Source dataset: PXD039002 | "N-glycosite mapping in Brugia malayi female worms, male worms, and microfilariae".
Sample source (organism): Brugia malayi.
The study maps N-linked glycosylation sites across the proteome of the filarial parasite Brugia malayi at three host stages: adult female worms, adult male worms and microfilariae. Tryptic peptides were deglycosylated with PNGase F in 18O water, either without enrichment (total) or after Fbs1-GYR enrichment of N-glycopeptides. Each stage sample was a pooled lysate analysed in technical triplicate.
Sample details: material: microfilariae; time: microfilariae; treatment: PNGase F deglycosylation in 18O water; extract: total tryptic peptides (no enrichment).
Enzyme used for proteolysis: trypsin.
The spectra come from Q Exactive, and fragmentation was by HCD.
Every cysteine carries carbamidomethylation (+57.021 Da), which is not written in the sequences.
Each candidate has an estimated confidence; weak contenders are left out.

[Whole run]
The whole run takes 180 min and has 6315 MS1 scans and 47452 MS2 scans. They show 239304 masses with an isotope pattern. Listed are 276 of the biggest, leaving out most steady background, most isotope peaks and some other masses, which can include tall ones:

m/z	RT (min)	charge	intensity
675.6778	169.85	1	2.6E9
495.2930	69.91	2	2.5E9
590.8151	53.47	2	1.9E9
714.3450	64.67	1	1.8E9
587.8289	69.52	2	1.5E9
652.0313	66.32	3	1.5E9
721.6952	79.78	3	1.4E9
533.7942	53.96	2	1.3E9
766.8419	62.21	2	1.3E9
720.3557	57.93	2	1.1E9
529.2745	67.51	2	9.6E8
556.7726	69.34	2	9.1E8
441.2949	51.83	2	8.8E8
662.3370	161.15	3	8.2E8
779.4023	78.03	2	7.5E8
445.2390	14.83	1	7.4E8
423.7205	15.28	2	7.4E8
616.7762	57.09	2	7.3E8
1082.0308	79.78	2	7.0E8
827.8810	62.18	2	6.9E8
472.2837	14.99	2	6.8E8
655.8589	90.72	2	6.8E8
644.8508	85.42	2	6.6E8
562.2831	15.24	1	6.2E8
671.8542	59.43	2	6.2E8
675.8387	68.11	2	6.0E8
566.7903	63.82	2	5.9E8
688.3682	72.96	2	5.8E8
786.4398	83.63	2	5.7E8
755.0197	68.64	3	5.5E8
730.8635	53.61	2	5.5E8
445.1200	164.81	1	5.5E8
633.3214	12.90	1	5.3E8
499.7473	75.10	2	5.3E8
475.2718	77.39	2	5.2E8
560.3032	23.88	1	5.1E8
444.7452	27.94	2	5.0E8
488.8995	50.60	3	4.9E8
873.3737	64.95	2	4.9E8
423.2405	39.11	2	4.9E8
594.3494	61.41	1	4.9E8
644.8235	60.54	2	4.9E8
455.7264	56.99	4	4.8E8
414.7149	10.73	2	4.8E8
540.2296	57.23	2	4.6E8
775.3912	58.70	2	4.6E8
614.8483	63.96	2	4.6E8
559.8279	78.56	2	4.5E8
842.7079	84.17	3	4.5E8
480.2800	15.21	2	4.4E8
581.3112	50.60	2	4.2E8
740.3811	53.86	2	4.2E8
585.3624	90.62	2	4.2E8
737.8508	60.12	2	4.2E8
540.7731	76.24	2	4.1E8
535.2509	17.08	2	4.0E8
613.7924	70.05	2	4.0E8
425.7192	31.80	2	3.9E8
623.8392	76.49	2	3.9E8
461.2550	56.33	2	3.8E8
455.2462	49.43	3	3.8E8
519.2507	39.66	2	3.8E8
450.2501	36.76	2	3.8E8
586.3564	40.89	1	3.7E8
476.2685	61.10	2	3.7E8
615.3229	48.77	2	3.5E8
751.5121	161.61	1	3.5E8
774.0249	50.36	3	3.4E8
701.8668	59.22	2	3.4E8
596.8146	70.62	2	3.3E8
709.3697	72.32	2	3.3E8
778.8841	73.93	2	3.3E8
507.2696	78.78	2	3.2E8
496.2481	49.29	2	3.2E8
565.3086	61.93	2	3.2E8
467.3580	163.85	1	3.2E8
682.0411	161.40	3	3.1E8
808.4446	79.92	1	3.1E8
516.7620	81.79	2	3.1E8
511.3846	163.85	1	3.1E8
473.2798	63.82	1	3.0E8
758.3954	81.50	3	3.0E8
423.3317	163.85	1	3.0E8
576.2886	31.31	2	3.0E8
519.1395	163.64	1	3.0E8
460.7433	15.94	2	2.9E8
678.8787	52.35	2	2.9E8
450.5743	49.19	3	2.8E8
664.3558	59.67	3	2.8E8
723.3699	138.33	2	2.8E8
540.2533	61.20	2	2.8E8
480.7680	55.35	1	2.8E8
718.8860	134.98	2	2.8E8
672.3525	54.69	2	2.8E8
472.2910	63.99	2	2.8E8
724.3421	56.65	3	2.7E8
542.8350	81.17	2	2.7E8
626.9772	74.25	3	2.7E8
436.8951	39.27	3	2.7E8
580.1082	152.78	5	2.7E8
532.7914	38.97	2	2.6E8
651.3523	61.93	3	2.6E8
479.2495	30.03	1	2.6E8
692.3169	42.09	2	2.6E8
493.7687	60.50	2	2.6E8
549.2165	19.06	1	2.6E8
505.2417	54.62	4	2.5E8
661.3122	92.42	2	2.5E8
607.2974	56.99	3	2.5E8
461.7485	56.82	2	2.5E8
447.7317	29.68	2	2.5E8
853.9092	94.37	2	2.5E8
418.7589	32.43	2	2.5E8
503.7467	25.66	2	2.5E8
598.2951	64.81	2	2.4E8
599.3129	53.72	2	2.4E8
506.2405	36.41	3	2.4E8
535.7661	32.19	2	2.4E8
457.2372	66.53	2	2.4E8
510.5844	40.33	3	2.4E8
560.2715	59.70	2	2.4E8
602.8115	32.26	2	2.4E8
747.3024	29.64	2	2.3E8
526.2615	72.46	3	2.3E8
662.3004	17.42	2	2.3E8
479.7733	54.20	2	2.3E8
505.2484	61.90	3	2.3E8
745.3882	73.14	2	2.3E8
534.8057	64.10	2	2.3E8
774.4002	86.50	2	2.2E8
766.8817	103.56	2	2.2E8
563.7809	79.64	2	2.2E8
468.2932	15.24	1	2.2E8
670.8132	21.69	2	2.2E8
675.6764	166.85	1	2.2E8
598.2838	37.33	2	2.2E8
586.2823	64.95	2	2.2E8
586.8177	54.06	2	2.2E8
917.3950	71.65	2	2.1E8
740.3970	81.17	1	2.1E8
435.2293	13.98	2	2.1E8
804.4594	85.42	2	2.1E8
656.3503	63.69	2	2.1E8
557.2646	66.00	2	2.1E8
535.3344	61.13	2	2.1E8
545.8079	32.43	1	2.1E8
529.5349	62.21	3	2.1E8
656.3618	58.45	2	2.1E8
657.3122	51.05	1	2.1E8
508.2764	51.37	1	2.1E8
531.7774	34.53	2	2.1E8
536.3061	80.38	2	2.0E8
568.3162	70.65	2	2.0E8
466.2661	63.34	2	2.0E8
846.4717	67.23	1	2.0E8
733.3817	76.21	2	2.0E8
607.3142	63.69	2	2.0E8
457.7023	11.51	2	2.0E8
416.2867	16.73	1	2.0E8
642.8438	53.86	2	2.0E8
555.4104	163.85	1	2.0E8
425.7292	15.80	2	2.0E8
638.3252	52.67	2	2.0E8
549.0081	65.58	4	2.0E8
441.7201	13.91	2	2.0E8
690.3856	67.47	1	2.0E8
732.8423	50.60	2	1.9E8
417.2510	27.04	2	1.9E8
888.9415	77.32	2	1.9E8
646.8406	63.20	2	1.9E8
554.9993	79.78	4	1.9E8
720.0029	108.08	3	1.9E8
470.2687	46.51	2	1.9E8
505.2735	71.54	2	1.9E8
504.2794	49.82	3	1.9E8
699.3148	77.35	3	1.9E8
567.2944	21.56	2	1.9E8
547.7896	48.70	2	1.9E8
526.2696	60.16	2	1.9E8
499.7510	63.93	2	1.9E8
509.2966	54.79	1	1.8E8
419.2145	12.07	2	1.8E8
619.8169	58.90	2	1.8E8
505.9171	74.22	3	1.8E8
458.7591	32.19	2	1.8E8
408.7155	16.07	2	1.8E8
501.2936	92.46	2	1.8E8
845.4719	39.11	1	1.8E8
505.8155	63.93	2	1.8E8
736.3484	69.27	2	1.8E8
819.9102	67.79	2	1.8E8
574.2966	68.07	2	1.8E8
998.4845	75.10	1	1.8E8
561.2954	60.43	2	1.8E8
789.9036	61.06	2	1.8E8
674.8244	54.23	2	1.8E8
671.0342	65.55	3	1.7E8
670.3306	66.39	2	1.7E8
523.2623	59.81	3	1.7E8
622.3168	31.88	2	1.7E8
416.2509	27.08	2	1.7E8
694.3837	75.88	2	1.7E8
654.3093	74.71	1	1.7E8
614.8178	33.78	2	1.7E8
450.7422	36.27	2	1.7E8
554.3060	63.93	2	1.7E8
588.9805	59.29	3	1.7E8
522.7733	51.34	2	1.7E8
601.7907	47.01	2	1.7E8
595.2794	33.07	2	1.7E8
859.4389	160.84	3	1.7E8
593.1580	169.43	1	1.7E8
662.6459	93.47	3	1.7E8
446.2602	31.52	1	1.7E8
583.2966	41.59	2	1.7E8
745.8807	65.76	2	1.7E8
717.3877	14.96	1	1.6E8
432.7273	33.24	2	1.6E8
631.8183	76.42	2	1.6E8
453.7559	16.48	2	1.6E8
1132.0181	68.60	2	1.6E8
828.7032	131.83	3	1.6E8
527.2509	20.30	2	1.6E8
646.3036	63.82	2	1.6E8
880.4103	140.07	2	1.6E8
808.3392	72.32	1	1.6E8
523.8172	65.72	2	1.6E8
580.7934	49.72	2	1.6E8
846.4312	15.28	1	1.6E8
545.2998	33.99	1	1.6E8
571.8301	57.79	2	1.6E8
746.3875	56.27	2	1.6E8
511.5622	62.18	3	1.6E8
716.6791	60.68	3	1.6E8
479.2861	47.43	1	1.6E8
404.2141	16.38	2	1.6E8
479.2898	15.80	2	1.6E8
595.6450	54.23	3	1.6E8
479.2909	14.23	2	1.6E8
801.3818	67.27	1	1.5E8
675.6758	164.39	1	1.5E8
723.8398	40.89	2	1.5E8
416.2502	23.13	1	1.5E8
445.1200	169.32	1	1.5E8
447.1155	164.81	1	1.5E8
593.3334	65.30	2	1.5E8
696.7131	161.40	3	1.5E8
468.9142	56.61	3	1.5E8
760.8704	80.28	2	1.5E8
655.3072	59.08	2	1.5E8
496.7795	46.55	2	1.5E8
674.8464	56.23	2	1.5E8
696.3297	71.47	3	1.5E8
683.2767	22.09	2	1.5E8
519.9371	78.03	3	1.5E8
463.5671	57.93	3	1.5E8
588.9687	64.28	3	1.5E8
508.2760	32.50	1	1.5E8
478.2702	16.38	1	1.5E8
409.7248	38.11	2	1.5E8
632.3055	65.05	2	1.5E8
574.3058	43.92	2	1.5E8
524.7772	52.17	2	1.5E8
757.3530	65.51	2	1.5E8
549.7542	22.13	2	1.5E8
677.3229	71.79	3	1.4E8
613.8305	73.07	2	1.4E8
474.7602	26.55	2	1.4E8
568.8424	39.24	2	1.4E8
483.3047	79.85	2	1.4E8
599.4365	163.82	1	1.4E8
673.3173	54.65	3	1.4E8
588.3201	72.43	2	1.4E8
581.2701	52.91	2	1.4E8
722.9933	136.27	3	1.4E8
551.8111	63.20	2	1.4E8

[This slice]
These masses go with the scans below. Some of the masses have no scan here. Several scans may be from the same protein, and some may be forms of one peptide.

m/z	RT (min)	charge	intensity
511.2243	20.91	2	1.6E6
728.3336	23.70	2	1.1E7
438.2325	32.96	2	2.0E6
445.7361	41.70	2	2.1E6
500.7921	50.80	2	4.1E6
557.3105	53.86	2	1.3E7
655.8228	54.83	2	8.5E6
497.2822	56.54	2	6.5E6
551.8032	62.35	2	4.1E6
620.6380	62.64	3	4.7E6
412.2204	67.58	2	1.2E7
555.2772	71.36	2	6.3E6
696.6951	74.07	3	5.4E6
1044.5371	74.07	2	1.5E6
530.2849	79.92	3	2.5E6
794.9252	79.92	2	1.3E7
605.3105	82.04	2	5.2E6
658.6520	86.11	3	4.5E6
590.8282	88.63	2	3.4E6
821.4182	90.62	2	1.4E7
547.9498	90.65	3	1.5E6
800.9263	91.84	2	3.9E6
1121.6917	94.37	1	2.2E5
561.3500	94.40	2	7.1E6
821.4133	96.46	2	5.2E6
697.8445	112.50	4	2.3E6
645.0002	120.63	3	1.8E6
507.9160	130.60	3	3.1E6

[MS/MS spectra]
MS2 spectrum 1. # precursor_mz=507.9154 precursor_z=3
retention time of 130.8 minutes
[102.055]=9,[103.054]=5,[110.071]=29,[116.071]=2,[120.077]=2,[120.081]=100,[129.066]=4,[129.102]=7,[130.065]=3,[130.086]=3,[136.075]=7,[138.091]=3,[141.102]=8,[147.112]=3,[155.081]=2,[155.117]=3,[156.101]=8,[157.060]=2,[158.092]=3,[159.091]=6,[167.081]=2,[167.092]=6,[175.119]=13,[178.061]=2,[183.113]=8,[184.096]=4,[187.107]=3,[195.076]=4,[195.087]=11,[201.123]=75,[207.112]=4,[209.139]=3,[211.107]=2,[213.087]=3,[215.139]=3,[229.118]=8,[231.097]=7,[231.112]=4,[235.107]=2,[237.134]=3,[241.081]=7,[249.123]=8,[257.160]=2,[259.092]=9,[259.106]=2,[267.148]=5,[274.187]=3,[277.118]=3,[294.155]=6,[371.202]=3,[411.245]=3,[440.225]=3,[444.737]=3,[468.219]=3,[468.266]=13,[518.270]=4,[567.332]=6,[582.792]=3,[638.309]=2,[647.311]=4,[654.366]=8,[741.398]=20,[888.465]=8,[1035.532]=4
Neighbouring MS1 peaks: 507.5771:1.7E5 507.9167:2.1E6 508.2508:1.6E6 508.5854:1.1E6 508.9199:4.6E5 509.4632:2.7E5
Rank 1: DLEEFFSSVGHVR (99%)
From: Bm6851, isoform c (bma-rbm-39, A0A0K0JPW3)
Annotation:
102.055,immonium E
110.071,immonium H
120.081,immonium F
158.092,y1-NH3
167.092,internal-GH-CO
175.119,y1
187.107,internal-SV
195.087,internal-GH
201.123,a2
207.112,internal-FS-CO
209.139,internal-HV-CO
211.107,b2-H2O
229.118,b2
231.097,internal-EE-CO
235.107,internal-FS
237.134,internal-HV
241.081,internal-EE-H2O
249.123,internal-EF-CO
257.160,y2-NH3
259.092,internal-EE
259.106,internal-EF-H2O
274.187,y2
277.118,internal-EF
294.155,internal-VGH
371.202,y7 2+
411.245,y3
444.737,y8 2+
468.266,y4
518.270,y9 2+
567.332,y5
582.792,y10 2+
638.309,y11-H2O 2+
647.311,y11 2+
654.366,y6
741.398,y7
888.465,y8
1035.532,y9

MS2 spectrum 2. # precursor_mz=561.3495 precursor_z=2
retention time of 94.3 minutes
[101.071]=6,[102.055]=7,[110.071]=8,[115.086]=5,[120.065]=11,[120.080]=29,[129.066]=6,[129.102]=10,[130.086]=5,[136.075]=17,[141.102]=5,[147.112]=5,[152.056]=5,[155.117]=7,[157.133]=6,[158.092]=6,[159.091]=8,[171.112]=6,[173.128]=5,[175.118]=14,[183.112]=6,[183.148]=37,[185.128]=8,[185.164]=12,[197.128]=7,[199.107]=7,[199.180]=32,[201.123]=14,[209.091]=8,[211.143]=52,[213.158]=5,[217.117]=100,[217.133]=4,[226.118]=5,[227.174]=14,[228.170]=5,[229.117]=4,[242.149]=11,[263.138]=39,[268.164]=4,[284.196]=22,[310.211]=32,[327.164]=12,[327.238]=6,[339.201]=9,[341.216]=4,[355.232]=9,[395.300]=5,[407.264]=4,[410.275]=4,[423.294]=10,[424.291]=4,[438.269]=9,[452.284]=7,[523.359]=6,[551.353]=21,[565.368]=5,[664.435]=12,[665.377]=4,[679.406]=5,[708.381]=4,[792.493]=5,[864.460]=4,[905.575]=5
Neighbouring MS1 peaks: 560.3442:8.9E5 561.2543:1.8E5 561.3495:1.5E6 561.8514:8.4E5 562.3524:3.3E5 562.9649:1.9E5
Rank 1: LLGAPLVIQPT (99%)
From: Bm6851, isoform c (bma-rbm-39, A0A0K0JPW3)
Annotation:
101.071,immonium Q
102.055,y1-H2O
120.065,y1
199.107,y2-H2O
199.180,a2
217.117,y2
226.118,internal-GAP
227.174,b2
242.149,internal-LGA
284.196,b3
310.211,internal-PLV
327.164,y3-H2O
327.238,a4
339.201,internal-IQP
341.216,internal-VIQ
355.232,b4
423.294,internal-PLVI
424.291,a5
438.269,internal-VIQP
452.284,b5
551.353,internal-PLVIQ
565.368,b6
664.435,b7
905.575,b9

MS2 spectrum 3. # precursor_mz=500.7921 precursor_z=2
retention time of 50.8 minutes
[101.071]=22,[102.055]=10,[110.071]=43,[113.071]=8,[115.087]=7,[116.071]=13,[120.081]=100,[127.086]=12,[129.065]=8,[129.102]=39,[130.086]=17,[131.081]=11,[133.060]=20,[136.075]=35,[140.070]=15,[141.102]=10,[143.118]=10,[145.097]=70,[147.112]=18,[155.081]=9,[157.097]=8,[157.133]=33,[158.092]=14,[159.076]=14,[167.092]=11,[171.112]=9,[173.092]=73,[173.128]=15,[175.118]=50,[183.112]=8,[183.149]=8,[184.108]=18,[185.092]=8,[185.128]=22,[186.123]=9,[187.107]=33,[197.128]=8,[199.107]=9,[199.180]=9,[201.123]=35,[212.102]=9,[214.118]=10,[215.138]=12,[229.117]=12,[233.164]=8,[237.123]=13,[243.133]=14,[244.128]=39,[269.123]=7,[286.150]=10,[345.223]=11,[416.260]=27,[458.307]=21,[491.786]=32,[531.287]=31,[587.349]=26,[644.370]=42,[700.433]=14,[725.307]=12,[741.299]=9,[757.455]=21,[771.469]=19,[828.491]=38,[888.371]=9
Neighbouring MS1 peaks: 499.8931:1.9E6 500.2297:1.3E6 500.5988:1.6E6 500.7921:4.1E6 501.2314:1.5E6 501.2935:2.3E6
Rank 1: TAALIDIQR (99%)
From: Bm7075 (bma-pho-8, A0A0K0JQU1)
Annotation:
101.071,immonium Q
145.097,a2
155.081,b2-H2O
158.092,y1-NH3
173.092,b2
175.118,y1
244.128,b3
286.150,y2-NH3
416.260,y3
491.786,precursor-H2O 2+
531.287,y4
644.370,y5
757.455,y6
828.491,y7

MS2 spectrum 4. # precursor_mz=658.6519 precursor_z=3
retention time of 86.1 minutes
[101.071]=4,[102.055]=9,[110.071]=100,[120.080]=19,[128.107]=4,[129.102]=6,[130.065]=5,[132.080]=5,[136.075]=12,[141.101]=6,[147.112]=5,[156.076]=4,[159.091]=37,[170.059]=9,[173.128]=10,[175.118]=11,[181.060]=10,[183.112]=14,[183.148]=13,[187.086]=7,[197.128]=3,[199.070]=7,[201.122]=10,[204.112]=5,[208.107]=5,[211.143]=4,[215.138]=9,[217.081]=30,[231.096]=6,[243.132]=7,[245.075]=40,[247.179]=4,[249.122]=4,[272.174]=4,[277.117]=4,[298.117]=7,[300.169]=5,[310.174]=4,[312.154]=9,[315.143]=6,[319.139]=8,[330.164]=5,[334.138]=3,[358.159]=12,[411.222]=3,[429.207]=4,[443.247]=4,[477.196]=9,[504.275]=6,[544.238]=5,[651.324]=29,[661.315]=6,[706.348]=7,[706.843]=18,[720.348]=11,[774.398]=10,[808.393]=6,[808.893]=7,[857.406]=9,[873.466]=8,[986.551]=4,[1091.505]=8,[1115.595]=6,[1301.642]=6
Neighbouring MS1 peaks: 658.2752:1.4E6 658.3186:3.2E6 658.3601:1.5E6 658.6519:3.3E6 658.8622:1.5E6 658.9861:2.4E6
Rank 1: DELWQPISFHSESIER selected as M+1 (99%)
From: Bm7075 (bma-pho-8, A0A0K0JQU1)
Annotation:
101.071,immonium Q
102.055,immonium E
110.071,immonium H
120.080,immonium F
159.091,immonium W
173.128,internal-IS-CO
175.118,y1
183.112,internal-IS-H2O
183.148,internal-PI-CO
201.122,internal-IS
211.143,internal-PI
215.138,internal-EL-CO
217.081,a2
243.132,internal-EL
245.075,b2
272.174,internal-LW-CO
300.169,internal-LW
315.143,internal-WQ
330.164,a3
358.159,b3
429.207,y7 2+
504.275,y4
544.238,b4
651.324,y11 2+
706.348,y12-H2O 2+
706.843,y12-NH3 2+
720.348,y6
808.393,y13 2+
808.893,y13 2+ 13C
857.406,y7
1091.505,y9
1301.642,y11

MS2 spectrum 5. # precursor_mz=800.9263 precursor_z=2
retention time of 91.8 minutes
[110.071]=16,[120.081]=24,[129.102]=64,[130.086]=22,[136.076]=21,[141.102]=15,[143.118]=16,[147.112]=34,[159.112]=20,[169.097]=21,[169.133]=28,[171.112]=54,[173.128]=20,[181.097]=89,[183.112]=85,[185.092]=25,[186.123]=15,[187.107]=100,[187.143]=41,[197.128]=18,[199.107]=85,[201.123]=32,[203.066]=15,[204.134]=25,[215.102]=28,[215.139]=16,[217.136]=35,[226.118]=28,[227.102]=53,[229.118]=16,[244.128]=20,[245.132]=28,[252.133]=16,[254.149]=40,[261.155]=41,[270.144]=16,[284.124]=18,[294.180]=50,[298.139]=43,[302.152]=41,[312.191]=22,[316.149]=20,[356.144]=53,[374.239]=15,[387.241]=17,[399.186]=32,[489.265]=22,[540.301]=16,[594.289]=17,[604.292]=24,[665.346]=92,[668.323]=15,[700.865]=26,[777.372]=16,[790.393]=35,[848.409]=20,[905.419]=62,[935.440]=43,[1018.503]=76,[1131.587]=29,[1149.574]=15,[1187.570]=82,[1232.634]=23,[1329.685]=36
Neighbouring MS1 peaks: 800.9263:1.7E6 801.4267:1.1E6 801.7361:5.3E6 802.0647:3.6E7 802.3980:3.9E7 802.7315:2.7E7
Rank 1: LSAPTILDSVDDLNK (99%)
From: Bm7075 (bma-pho-8, A0A0K0JQU1)
Annotation:
129.102,y1-H2O
130.086,y1-NH3
147.112,y1
173.128,a2
183.112,b2-H2O
201.123,b2
244.128,y2-NH3
252.133,internal-APT-H2O
254.149,b3-H2O
261.155,y2
270.144,internal-APT
294.180,internal-PTI-H2O
298.139,internal-LDS-H2O
312.191,internal-PTI
316.149,internal-LDS
374.239,y3
489.265,y4
540.301,internal-PTILD
604.292,y5
665.346,y12 2+
700.865,y13 2+
790.393,y7
905.419,y8
1018.503,y9
1131.587,y10
1232.634,y11
1329.685,y12

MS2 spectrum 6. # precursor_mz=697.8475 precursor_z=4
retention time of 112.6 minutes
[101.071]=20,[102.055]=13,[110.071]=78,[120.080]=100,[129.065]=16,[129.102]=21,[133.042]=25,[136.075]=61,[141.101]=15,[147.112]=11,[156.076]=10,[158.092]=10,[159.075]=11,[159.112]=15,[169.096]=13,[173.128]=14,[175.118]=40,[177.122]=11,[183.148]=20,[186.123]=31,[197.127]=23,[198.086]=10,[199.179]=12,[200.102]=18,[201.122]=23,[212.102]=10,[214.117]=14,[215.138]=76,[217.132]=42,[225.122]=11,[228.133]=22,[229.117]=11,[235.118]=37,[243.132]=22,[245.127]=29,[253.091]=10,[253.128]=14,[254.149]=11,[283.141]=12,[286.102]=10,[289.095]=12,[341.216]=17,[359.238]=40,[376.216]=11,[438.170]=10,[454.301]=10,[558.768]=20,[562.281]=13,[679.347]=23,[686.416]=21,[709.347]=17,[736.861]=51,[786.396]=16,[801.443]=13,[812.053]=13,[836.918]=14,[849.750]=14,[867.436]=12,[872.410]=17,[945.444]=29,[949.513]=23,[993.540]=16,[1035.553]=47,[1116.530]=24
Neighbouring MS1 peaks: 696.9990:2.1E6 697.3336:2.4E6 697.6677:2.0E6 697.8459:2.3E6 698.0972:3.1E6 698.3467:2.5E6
Rank 1: EILGTAQSVGCTVN(deam)GQHPHDIVDAIR (90%)
From: Large ribosomal subunit protein uL11 (bma-rpl-12, A0A1I9G4B5)
Annotation:
101.071,immonium Q
102.055,a1
110.071,immonium H
133.042,immonium C(cam)
158.092,y1-NH3
175.118,y1
215.138,a2
225.122,b2-H2O
243.132,b2
359.238,y3
438.170,internal-N(deam)GQH
679.347,y12 2+
686.416,y6
736.861,y13 2+
786.396,y14 2+
801.443,y7
836.918,y15 2+
945.444,y17 2+
1035.553,y9
1116.530,b11

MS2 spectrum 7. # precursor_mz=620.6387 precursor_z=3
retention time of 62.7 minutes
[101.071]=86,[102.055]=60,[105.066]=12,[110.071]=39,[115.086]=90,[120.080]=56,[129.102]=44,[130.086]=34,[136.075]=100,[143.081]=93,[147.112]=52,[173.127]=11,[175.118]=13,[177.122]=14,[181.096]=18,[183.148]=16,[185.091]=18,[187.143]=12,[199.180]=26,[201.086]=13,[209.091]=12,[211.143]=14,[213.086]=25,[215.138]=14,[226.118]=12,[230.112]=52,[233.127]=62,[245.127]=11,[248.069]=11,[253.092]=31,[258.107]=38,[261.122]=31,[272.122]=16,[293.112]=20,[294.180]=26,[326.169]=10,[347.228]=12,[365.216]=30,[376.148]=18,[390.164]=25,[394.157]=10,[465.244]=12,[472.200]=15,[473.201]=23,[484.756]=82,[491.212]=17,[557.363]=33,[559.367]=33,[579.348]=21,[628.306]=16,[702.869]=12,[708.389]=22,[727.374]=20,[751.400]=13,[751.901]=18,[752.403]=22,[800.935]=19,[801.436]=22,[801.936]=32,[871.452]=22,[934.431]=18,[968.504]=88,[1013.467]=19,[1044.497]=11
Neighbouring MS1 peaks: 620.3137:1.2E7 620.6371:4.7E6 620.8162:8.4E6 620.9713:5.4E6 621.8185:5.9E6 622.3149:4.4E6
Rank 1: VLHDYVAQDDDELSLK (90%)
From: Protein kinase C and casein kinase substrate in neurons protein 2, putative (Bma-sdpn-1, A0A4E9ETH2)
Annotation:
101.071,immonium Q
102.055,immonium E
110.071,immonium H
129.102,y1-H2O
130.086,y1-NH3
136.075,immonium Y
147.112,y1
233.127,b4 2+
347.228,y3
465.244,b4
628.306,b5
727.374,b6
934.431,y8

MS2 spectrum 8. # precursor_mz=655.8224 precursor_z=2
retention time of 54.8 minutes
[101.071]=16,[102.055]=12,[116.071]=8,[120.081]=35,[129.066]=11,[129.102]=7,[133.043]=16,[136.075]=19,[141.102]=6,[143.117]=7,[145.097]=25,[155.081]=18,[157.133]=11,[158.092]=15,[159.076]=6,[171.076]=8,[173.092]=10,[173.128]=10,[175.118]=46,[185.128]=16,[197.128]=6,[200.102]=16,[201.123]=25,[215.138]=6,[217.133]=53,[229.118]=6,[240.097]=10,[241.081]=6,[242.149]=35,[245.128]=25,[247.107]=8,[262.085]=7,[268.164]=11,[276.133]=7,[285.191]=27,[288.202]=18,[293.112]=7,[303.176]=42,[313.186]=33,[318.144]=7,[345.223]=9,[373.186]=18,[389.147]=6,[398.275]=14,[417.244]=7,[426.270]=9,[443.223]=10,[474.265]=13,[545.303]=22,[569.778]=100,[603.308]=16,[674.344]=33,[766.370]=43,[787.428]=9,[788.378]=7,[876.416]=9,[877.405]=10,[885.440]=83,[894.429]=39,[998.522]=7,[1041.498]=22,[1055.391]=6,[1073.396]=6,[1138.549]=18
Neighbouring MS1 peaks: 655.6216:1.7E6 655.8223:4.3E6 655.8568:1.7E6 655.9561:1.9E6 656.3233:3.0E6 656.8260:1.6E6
Rank 1: TAPFQYEEAVR (99%)
From: Elongation of very long chain fatty acids protein (bma-elo-6, A0A0K0JCS9)
Annotation:
101.071,immonium Q
102.055,immonium E
120.081,immonium F
136.075,immonium Y
145.097,a2
155.081,b2-H2O
158.092,y1-NH3
173.092,b2
175.118,y1
217.133,internal-PF-CO
242.149,a3
245.128,internal-PF
276.133,internal-FQ
293.112,internal-YE
345.223,y3
373.186,internal-PFQ
474.265,y4
569.778,y9 2+
603.308,y5
766.370,y6
876.416,y7-H2O
877.405,y7-NH3
894.429,y7
1041.498,y8
1138.549,y9

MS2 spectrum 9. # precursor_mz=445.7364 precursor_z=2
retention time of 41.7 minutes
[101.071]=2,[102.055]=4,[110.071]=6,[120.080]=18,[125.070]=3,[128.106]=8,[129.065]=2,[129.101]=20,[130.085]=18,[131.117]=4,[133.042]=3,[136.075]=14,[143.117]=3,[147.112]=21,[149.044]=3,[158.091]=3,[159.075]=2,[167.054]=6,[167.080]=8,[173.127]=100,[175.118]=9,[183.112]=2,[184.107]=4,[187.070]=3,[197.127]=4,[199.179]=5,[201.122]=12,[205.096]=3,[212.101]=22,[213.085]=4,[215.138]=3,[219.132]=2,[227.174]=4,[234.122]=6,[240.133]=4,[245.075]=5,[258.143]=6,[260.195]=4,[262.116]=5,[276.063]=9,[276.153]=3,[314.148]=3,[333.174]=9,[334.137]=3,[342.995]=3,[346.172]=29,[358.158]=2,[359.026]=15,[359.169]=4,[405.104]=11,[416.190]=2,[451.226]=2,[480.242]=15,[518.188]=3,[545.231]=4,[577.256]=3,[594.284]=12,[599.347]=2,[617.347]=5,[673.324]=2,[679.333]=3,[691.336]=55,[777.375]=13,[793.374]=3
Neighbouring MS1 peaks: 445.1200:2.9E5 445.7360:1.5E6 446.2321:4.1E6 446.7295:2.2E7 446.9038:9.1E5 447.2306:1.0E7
Rank 1: ICDEILK (90%)
From: Protein kinase C and casein kinase substrate in neurons protein 2, putative (Bma-sdpn-1, A0A4E9ETH2)
Annotation:
102.055,immonium E
129.101,y1-H2O
130.085,y1-NH3
133.042,immonium C(cam)
147.112,y1
260.195,y2
518.188,b4
617.347,y5
777.375,y6

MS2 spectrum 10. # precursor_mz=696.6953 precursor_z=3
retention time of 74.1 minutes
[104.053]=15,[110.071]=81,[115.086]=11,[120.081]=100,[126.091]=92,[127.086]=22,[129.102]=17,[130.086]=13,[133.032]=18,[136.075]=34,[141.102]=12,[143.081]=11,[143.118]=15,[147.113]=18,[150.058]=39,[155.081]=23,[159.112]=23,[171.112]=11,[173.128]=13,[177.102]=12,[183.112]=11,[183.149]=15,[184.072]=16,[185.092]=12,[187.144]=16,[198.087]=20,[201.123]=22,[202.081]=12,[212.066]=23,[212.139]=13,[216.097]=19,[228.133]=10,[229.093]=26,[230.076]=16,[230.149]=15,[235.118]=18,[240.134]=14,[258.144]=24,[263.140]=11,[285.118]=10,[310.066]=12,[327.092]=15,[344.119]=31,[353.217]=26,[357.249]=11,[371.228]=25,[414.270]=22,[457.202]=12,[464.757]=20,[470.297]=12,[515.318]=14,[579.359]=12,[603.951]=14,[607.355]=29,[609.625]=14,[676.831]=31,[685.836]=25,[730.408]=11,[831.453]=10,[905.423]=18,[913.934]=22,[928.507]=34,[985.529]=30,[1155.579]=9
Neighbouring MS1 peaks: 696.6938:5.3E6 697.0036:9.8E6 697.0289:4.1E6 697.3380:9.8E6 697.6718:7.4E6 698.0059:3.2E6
Rank 1: AANNTVGGTLGFGPTNTTGPLK (90%)
From: Bm6851, isoform c (bma-rbm-39, A0A0K0JPW3)
Annotation:
115.086,a2
120.081,immonium F
129.102,y1-H2O
130.086,y1-NH3
143.081,b2
147.113,y1
198.087,internal-GGT-H2O
216.097,internal-GGT
240.134,internal-TVG-H2O
258.144,internal-TVG
357.249,y3
414.270,y4
464.757,y9 2+
515.318,y5
730.408,y7
831.453,y8
928.507,y9
985.529,y10

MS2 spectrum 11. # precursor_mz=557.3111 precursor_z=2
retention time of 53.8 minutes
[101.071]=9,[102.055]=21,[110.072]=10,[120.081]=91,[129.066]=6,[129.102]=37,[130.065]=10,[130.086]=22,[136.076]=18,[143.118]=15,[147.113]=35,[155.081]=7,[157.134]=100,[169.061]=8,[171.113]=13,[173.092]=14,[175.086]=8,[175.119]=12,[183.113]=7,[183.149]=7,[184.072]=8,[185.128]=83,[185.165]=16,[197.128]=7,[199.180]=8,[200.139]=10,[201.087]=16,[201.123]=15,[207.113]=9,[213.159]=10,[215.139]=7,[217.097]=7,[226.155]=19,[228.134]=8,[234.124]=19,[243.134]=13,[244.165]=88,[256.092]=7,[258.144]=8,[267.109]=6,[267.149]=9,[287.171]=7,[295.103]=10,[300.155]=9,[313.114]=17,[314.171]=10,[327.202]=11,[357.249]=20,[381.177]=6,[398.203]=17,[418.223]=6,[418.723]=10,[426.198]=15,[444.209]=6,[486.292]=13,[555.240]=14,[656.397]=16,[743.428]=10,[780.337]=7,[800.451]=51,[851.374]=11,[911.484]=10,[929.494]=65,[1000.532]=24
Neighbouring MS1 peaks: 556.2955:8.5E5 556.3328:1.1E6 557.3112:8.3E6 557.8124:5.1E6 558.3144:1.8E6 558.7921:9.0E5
Rank 1: LAEGSGLELPK (99%)
From: Bm6851, isoform c (bma-rbm-39, A0A0K0JPW3)
Annotation:
102.055,immonium E
129.102,y1-H2O
130.086,y1-NH3
143.118,internal-GL-CO
147.113,y1
157.134,a2
171.113,internal-GL
173.092,internal-AE-CO
185.128,b2
201.087,internal-AE
215.139,internal-LE-CO
226.155,y2-H2O
243.134,internal-LE
244.165,y2
258.144,internal-SGL
300.155,internal-GLE
314.171,b3
357.249,y3
486.292,y4
656.397,y6
743.428,y7
800.451,y8
911.484,y9-H2O
929.494,y9
1000.532,y10

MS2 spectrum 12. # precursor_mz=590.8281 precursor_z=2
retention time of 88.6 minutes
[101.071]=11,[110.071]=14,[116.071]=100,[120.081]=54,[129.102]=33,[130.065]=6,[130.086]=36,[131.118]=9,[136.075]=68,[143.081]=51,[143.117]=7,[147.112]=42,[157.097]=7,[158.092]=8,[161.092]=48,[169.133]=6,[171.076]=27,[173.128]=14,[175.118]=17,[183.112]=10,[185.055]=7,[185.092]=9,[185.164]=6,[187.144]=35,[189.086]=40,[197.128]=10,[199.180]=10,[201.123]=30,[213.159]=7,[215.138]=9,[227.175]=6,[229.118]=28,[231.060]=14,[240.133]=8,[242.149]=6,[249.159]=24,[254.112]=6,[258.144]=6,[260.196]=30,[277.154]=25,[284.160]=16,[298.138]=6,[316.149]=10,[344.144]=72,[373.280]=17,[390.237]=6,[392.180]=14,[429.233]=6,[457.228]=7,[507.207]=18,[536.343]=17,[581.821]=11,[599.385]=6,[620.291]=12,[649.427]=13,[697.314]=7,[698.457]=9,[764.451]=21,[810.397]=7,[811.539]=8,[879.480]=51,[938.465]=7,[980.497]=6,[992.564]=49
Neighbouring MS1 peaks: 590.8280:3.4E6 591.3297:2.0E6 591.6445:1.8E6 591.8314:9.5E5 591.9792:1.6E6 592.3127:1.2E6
Rank 1: STLDDLYLLK (99%)
From: Protein kinase C and casein kinase substrate in neurons protein 2, putative (Bma-sdpn-1, A0A4E9ETH2)
Annotation:
129.102,y1-H2O
130.086,y1-NH3
136.075,immonium Y
147.112,y1
161.092,a2
171.076,b2-H2O
189.086,b2
260.196,y2
284.160,b3-H2O
344.144,internal-LDD
373.280,y3
390.237,internal-LYL
392.180,internal-DLY
457.228,internal-LDDL
507.207,internal-DDLY
536.343,y4
581.821,precursor-H2O 2+
649.427,y5
764.451,y6
879.480,y7
992.564,y8

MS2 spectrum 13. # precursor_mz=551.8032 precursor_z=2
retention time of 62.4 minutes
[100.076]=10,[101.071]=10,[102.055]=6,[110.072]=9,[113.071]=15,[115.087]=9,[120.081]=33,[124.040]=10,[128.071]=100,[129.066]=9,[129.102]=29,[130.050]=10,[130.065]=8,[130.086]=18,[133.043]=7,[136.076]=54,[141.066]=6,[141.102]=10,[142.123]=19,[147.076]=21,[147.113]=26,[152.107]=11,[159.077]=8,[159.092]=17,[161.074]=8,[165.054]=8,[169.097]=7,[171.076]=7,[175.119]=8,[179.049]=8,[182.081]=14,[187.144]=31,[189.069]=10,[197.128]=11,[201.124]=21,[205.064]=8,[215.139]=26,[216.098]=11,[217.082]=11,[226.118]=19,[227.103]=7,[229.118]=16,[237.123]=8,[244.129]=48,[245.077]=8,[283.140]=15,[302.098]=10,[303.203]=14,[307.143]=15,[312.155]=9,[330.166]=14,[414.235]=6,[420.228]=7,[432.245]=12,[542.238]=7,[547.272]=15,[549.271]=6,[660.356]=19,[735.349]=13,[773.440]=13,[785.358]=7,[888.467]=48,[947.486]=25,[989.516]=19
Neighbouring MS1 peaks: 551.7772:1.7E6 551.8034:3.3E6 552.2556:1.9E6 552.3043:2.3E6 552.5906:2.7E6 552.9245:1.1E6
Rank 1: LTDLLDEGVK (99%)
From: Probable arginine--tRNA ligase, cytoplasmic (Bma-rars-1, A0A1P6BYH0)
Annotation:
102.055,immonium E
129.102,y1-H2O
130.086,y1-NH3
147.113,y1
187.144,a2
197.128,b2-H2O
215.139,b2
302.098,internal-DEG
303.203,y3
312.155,b3-H2O
330.166,b3
414.235,y4-H2O
432.245,y4
547.272,y5
660.356,y6
773.440,y7
888.467,y8
989.516,y9

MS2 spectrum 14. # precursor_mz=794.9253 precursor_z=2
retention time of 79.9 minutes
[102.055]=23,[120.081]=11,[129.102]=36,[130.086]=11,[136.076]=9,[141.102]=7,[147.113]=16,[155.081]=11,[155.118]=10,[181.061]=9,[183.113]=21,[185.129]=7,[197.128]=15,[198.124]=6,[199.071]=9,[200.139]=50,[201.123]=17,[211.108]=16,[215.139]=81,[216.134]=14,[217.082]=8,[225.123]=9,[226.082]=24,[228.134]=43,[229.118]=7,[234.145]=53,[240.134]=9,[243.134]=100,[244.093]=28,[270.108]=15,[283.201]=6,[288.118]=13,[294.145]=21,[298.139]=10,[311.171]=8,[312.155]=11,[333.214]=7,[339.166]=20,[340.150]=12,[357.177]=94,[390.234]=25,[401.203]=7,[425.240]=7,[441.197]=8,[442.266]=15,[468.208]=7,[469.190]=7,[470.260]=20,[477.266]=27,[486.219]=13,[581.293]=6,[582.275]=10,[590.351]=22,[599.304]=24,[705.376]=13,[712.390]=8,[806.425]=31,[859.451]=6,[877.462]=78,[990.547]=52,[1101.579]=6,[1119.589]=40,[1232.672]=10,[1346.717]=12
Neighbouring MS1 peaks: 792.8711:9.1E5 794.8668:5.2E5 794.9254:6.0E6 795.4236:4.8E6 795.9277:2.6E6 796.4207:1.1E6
Rank 1: IENLEIATDLSGVSK (99%)
From: Bm6851, isoform c (bma-rbm-39, A0A0K0JPW3)
Annotation:
102.055,immonium E
129.102,y1-H2O
130.086,y1-NH3
147.113,y1
183.113,internal-LS-H2O
185.129,internal-IA
199.071,internal-TD-H2O
200.139,internal-NL-CO
201.123,internal-LS
215.139,a2
216.134,y2-H2O
217.082,internal-TD
225.123,b2-H2O
226.082,internal-EN-H2O
228.134,internal-NL
229.118,internal-DL
234.145,y2
243.134,b2
244.093,internal-EN
270.108,internal-ATD-H2O
288.118,internal-ATD
333.214,y3
339.166,b3-H2O
340.150,b3-NH3
357.177,b3
390.234,y4
401.203,internal-IATD
442.266,a4
470.260,b4
477.266,y5
486.219,internal-ENLE
581.293,b5-H2O
582.275,b5-NH3
590.351,y6
599.304,b5
705.376,y7
712.390,b6
806.425,y8
859.451,y9-H2O
877.462,y9
990.547,y10
1101.579,y11-H2O
1119.589,y11
1232.672,y12
1346.717,y13

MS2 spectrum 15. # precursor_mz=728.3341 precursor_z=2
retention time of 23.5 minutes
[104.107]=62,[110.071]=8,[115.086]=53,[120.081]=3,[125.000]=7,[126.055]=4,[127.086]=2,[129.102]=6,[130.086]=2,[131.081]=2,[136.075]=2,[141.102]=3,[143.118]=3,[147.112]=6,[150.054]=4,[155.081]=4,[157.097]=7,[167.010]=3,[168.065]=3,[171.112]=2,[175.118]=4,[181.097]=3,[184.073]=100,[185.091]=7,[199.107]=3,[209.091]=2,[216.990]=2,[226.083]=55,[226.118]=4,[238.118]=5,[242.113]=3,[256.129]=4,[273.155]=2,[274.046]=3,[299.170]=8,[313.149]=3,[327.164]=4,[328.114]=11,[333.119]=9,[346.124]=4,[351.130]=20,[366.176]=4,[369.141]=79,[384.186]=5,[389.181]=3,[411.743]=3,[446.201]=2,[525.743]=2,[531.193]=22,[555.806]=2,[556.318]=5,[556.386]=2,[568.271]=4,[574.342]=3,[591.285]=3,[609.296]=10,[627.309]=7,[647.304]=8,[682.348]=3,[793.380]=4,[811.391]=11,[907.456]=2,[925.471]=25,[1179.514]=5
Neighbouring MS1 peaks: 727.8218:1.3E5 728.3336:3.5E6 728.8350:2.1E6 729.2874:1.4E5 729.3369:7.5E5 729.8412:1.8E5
Rank 1: no reliable match

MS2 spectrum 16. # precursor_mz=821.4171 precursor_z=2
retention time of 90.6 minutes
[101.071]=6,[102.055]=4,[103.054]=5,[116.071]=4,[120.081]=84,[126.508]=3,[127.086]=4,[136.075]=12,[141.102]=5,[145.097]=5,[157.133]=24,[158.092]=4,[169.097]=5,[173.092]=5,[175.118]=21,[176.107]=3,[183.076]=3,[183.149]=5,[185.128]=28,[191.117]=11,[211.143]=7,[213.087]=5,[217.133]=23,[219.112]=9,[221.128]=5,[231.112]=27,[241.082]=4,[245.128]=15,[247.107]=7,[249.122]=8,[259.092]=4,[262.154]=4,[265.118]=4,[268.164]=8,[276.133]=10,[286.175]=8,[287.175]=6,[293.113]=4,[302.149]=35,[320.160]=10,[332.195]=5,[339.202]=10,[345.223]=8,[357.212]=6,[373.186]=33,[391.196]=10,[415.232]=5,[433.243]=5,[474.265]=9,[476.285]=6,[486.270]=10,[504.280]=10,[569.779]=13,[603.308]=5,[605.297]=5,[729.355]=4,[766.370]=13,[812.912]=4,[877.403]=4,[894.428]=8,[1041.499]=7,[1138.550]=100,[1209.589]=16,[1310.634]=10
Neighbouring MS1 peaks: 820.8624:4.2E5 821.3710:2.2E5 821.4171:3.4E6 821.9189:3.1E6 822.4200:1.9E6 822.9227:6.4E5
Compared with scan 8, the neutral mass is about 331.19 Da heavier. Shared peaks include scan 8's y3, y4, y5, y6, y7, y8, y9 and y9 2+. Shifted by that mass: that scan's b2 to 504.280 (b5 here).
Rank 1: IAFTAPFQYEEAVR (99%)
From: Elongation of very long chain fatty acids protein (bma-elo-6, A0A0K0JCS9)
Annotation:
101.071,immonium Q
102.055,immonium E
120.081,immonium F
136.075,immonium Y
141.102,internal-AP-CO
145.097,internal-TA-CO
157.133,a2
158.092,y1-NH3
169.097,internal-AP
173.092,internal-TA
175.118,y1
185.128,b2
191.117,internal-AF-CO
217.133,internal-PF-CO
219.112,internal-AF
221.128,internal-FT-CO
231.112,internal-FT-H2O
241.082,internal-EE-H2O
245.128,internal-PF
249.122,internal-FT
259.092,internal-EE
265.118,internal-YE-CO
276.133,internal-FQ
293.113,internal-YE
302.149,internal-AFT-H2O
320.160,internal-AFT
332.195,b3
345.223,y3
373.186,internal-PFQ
391.196,internal-AFTA
415.232,b4-H2O
433.243,b4
474.265,y4
476.285,a5
486.270,b5-H2O
504.280,b5
569.779,y9 2+
603.308,y5
605.297,y10 2+
729.355,y12 2+
766.370,y6
877.403,y7-NH3
894.428,y7
1041.499,y8
1138.550,y9
1209.589,y10
1310.634,y11

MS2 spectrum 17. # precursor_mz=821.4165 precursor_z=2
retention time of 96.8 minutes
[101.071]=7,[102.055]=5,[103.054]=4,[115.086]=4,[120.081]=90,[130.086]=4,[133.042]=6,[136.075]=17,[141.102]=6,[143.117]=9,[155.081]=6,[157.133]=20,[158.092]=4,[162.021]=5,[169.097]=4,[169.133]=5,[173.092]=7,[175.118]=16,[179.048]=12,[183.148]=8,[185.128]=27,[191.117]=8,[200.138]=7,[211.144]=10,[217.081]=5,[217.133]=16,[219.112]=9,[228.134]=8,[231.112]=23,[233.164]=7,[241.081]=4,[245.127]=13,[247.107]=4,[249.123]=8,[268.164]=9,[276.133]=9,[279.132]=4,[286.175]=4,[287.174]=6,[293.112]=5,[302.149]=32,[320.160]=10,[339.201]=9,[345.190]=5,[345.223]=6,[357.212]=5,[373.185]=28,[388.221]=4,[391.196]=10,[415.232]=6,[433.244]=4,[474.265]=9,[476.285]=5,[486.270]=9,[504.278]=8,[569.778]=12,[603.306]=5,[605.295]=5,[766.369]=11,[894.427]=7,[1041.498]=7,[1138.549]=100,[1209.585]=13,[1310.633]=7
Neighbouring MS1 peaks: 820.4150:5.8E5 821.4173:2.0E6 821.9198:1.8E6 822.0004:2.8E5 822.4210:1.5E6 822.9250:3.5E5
The same precursor as scan 16, but 6 min later. Recurring here: that scan's y6, y7, y8, y9, y9 2+, y10, y10 2+ and y11.
Rank 1: IAFTAPFQYEEAVR (99%)
From: Elongation of very long chain fatty acids protein (bma-elo-6, A0A0K0JCS9)
Annotation:
101.071,immonium Q
102.055,immonium E
120.081,immonium F
136.075,immonium Y
141.102,internal-AP-CO
155.081,internal-TA-H2O
157.133,a2
158.092,y1-NH3
169.097,internal-AP
173.092,internal-TA
175.118,y1
185.128,b2
191.117,internal-AF-CO
217.133,internal-PF-CO
219.112,internal-AF
231.112,internal-FT-H2O
245.127,internal-PF
249.123,internal-FT
276.133,internal-FQ
293.112,internal-YE
302.149,internal-AFT-H2O
320.160,internal-AFT
345.223,y3
373.185,internal-PFQ
391.196,internal-AFTA
415.232,b4-H2O
433.244,b4
474.265,y4
476.285,a5
486.270,b5-H2O
504.278,b5
569.778,y9 2+
603.306,y5
605.295,y10 2+
766.369,y6
894.427,y7
1041.498,y8
1138.549,y9
1209.585,y10
1310.633,y11

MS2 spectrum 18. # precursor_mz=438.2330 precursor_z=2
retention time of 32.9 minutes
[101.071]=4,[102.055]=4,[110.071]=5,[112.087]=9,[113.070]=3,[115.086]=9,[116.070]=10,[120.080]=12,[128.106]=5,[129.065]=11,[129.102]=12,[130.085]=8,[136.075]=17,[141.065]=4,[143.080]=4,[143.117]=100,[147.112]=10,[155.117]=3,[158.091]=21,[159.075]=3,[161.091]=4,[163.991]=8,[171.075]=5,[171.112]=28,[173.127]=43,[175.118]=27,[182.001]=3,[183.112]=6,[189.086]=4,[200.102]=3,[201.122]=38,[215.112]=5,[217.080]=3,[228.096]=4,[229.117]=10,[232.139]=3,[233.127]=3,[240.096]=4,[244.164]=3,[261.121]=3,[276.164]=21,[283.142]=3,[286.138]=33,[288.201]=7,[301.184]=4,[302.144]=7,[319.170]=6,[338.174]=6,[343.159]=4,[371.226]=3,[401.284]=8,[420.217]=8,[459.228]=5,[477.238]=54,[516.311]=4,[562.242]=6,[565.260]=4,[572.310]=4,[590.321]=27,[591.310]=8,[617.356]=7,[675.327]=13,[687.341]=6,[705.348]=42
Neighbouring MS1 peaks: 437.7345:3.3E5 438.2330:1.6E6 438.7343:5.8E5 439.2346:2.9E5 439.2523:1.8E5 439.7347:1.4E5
Rank 1: GIDLGTSGR (99%)
From: Bm6851, isoform c (bma-rbm-39, A0A0K0JPW3)
Annotation:
112.087,immonium R-NH3
141.065,internal-GT-H2O
143.117,a2
158.091,y1-NH3
159.075,internal-GT
161.091,internal-TS-CO
171.075,internal-TS-H2O
171.112,b2
175.118,y1
189.086,internal-TS
201.122,internal-ID-CO
215.112,y2-NH3
229.117,internal-ID
232.139,y2
286.138,b3
302.144,y3-NH3
319.170,y3
420.217,y4
459.228,y5-H2O
477.238,y5
572.310,y6-H2O
590.321,y6
687.341,y7-H2O
705.348,y7

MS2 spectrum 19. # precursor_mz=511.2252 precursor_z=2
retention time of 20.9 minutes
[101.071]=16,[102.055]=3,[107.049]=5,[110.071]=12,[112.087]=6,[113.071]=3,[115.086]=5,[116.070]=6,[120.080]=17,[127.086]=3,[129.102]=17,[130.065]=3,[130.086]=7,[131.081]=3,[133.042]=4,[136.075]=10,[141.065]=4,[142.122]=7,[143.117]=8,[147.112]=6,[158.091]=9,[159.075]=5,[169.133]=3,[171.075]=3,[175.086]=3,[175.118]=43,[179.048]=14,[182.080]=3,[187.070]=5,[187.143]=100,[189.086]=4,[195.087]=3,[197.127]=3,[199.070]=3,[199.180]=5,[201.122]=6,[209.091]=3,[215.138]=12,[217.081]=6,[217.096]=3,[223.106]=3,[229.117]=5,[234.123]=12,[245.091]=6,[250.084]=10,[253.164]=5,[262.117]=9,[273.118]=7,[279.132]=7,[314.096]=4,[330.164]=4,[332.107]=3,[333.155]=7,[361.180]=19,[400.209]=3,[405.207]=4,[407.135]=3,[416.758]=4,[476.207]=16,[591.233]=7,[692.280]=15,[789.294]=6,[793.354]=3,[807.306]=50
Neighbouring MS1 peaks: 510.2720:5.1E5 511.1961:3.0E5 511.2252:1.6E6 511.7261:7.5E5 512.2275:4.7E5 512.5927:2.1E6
Rank 1: TLDTDDADR (99%)
From: Bm6851, isoform c (bma-rbm-39, A0A0K0JPW3)
Annotation:
112.087,immonium R-NH3
158.091,y1-NH3
159.075,internal-DA-CO
175.118,y1
187.070,internal-DA
187.143,a2
189.086,internal-DT-CO
197.127,b2-H2O
199.070,internal-DT-H2O
201.122,internal-LD-CO
215.138,b2
217.081,internal-DT
229.117,internal-LD
273.118,y2-NH3
314.096,internal-DTD-H2O
330.164,b3
332.107,internal-DTD
361.180,y3
476.207,y4
591.233,y5
692.280,y6
789.294,y7-H2O
807.306,y7

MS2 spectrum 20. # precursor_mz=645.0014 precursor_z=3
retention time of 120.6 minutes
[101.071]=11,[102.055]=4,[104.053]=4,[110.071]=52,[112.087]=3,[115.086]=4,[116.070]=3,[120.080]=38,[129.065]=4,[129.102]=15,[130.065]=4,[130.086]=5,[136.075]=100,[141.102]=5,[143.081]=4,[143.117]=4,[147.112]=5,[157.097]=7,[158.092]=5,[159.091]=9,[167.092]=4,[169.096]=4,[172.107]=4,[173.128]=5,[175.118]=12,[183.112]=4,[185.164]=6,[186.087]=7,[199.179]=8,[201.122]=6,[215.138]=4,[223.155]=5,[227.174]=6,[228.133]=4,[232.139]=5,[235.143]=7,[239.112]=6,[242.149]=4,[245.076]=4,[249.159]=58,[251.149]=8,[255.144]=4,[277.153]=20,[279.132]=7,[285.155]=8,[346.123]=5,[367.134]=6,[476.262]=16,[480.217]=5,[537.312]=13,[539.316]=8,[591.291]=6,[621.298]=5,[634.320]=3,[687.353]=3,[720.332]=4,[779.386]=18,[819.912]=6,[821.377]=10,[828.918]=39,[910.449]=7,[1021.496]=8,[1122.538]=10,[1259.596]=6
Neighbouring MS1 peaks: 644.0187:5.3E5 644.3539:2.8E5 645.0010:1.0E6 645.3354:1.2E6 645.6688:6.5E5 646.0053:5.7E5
Rank 1: LYVGQLHTSITEDMLGR (99%)
From: Bm6851, isoform c (bma-rbm-39, A0A0K0JPW3)
Annotation:
101.071,immonium Q
102.055,immonium E
104.053,immonium M
110.071,immonium H
112.087,immonium R-NH3
129.102,internal-VG-CO
136.075,immonium Y
157.097,internal-VG
158.092,y1-NH3
173.128,internal-SI-CO
175.118,y1
183.112,internal-SI-H2O
186.087,internal-GQ
201.122,internal-SI
215.138,internal-IT
223.155,internal-LH-CO
232.139,y2
239.112,internal-HT
242.149,internal-QL
245.076,internal-ED
249.159,a2
251.149,internal-LH
277.153,b2
285.155,internal-VGQ
346.123,internal-TED
476.262,y4
591.291,y5
621.298,y11-H2O 2+
720.332,y6
779.386,y14 2+
819.912,y15-H2O 2+
821.377,y7
828.918,y15 2+
910.449,y16 2+
1021.496,y9
1122.538,y10
1259.596,y11

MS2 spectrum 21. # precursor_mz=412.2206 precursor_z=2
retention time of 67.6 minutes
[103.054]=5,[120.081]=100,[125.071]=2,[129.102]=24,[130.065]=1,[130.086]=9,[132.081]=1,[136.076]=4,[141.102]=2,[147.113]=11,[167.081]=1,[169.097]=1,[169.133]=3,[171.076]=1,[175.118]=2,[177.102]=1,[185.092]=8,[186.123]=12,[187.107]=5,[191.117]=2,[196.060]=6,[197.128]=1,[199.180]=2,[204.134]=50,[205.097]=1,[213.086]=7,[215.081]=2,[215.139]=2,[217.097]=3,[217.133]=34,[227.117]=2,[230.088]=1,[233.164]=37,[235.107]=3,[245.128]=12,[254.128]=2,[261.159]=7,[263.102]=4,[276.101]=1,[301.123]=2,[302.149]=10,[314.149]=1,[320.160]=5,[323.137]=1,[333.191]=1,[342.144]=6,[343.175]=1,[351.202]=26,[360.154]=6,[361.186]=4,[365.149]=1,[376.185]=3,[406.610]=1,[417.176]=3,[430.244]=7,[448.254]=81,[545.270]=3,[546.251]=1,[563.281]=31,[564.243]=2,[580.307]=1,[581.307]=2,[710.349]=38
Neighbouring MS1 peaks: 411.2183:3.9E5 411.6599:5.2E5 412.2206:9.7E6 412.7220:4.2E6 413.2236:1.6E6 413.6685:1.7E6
Rank 1: IFDPFGK (99%)
From: Bm6851, isoform c (bma-rbm-39, A0A0K0JPW3)
Annotation:
120.081,immonium F
129.102,y1-H2O
130.086,y1-NH3
147.113,y1
177.102,internal-FG-CO
185.092,internal-DP-CO
186.123,y2-H2O
187.107,y2-NH3
204.134,y2
205.097,internal-FG
213.086,internal-DP
217.133,internal-PF-CO
233.164,a2
235.107,internal-FD-CO
245.128,internal-PF
261.159,b2
263.102,internal-FD
302.149,internal-PFG
333.191,y3-H2O
351.202,y3
360.154,internal-FDP
376.185,b3
417.176,internal-DPFG
430.244,y4-H2O
448.254,y4
545.270,y5-H2O
546.251,y5-NH3
563.281,y5
710.349,y6

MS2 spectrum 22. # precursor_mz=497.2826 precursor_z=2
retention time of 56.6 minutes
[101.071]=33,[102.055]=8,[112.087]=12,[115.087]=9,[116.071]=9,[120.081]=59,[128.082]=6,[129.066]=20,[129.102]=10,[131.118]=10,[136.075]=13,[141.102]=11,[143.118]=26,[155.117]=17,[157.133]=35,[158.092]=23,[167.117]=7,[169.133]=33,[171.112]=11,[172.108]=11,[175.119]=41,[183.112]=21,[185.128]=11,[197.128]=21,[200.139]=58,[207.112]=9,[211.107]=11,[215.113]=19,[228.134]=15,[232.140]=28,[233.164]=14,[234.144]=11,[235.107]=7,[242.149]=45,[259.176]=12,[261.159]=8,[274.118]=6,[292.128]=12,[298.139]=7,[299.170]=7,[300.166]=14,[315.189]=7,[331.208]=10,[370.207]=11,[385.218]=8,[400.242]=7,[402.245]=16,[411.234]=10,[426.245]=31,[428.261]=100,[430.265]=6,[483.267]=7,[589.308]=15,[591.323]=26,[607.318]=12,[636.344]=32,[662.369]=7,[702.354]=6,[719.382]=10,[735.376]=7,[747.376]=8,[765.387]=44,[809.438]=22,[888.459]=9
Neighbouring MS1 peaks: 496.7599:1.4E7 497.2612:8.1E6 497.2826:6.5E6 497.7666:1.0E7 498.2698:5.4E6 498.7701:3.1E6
Rank 1: AIFLESVSK (90%)
From: Probable arginine--tRNA ligase, cytoplasmic (Bma-rars-1, A0A1P6BYH0)
Annotation:
102.055,immonium E
120.081,immonium F
129.102,y1-H2O
157.133,a2
167.117,b2-H2O
185.128,b2
234.144,y2
662.369,y6
809.438,y7

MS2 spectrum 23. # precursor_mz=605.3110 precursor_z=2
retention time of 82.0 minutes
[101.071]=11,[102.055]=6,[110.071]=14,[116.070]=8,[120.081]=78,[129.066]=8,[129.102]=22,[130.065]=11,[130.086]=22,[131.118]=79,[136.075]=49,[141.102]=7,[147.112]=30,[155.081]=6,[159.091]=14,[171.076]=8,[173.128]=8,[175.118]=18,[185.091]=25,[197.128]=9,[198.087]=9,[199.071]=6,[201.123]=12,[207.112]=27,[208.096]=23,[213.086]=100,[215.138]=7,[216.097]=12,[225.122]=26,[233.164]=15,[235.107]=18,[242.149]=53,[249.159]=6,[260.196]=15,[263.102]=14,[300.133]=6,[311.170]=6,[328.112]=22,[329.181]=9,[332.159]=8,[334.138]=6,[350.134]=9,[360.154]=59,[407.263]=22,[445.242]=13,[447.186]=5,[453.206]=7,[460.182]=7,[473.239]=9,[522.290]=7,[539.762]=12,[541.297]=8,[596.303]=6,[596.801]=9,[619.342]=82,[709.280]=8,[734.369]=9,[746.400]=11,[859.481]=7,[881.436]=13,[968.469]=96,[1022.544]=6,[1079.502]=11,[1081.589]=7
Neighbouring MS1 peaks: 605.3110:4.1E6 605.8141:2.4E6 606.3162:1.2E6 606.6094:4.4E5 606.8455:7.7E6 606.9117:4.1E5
Rank 1: LQSFDPDFLK (99%)
From: Probable arginine--tRNA ligase, cytoplasmic (Bma-rars-1, A0A1P6BYH0)
Annotation:
101.071,immonium Q
120.081,immonium F
129.102,y1-H2O
130.086,y1-NH3
147.112,y1
185.091,internal-DP-CO
198.087,internal-QS-H2O
207.112,internal-SF-CO
213.086,internal-DP
216.097,internal-QS
225.122,b2-NH3
235.107,internal-SF
242.149,b2
260.196,y2
263.102,internal-FD
311.170,b3-H2O
328.112,internal-DPD
329.181,b3
350.134,internal-SFD
360.154,internal-FDP
407.263,y3
447.186,internal-SFDP
473.239,internal-PDFL
522.290,y4
539.762,y9-H2O 2+
596.303,precursor-H2O 2+
596.801,precursor-NH3 2+
619.342,y5
734.369,y6
881.436,y7
968.469,y8
1079.502,y9-NH3

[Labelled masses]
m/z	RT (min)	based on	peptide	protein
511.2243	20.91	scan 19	TLDTDDADR	bma-rbm-39
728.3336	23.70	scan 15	not assigned	-
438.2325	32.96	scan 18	GIDLGTSGR	bma-rbm-39
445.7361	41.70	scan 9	ICDEILK	Bma-sdpn-1
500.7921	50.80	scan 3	TAALIDIQR	bma-pho-8
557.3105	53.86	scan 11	LAEGSGLELPK	bma-rbm-39
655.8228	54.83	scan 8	TAPFQYEEAVR	bma-elo-6
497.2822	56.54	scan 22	AIFLESVSK	Bma-rars-1
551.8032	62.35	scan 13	LTDLLDEGVK	Bma-rars-1
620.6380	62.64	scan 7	VLHDYVAQDDDELSLK	Bma-sdpn-1
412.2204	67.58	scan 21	IFDPFGK	bma-rbm-39
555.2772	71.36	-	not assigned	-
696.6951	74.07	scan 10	AANNTVGGTLGFGPTNTTGPLK	bma-rbm-39
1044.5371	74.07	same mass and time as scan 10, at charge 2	AANNTVGGTLGFGPTNTTGPLK	bma-rbm-39
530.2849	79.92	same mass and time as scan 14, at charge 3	IENLEIATDLSGVSK	bma-rbm-39
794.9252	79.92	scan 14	IENLEIATDLSGVSK	bma-rbm-39
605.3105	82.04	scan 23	LQSFDPDFLK	Bma-rars-1
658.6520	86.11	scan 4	DELWQPISFHSESIER selected as M+1	bma-pho-8
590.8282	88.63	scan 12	STLDDLYLLK	Bma-sdpn-1
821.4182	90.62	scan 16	IAFTAPFQYEEAVR	bma-elo-6
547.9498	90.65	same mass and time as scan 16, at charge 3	IAFTAPFQYEEAVR	bma-elo-6
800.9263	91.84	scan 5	LSAPTILDSVDDLNK	bma-pho-8
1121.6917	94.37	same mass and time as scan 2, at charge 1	LLGAPLVIQPT	bma-rbm-39
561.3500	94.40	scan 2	LLGAPLVIQPT	bma-rbm-39
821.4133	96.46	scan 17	IAFTAPFQYEEAVR	bma-elo-6
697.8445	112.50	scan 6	EILGTAQSVGCTVN(deam)GQHPHDIVDAIR	bma-rpl-12
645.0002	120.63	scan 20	LYVGQLHTSITEDMLGR	bma-rbm-39
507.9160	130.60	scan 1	DLEEFFSSVGHVR	bma-rbm-39

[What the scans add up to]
- Scans 1, 2, 10, 11, 14, 18, 19, 20 and 21: 9 peptides of Bm6851, isoform c (bma-rbm-39, A0A0K0JPW3). These scans cover residues 288-300, 338-348, 355-415, 463-471, 473-481 and 488-498 of its 646 residues.
- Scans 3, 4 and 5: 3 peptides of Bm7075 (bma-pho-8, A0A0K0JQU1). These scans cover residues 133-148, 204-212 and 364-378 of its 424 residues.
- Scans 7, 9 and 12: 3 peptides of Protein kinase C and casein kinase substrate in neurons protein 2, putative (Bma-sdpn-1, A0A4E9ETH2). These scans cover residues 92-98, 198-207 and 429-444 of its 480 residues.
- Scans 8, 16 and 17: 2 peptides of Elongation of very long chain fatty acids protein (bma-elo-6, A0A0K0JCS9). These scans cover residues 7-20 of its 269 residues.
- Scans 13, 22 and 23: 3 peptides of Probable arginine--tRNA ligase, cytoplasmic (Bma-rars-1, A0A1P6BYH0). These scans cover residues 145-153, 359-368 and 523-532 of its 722 residues.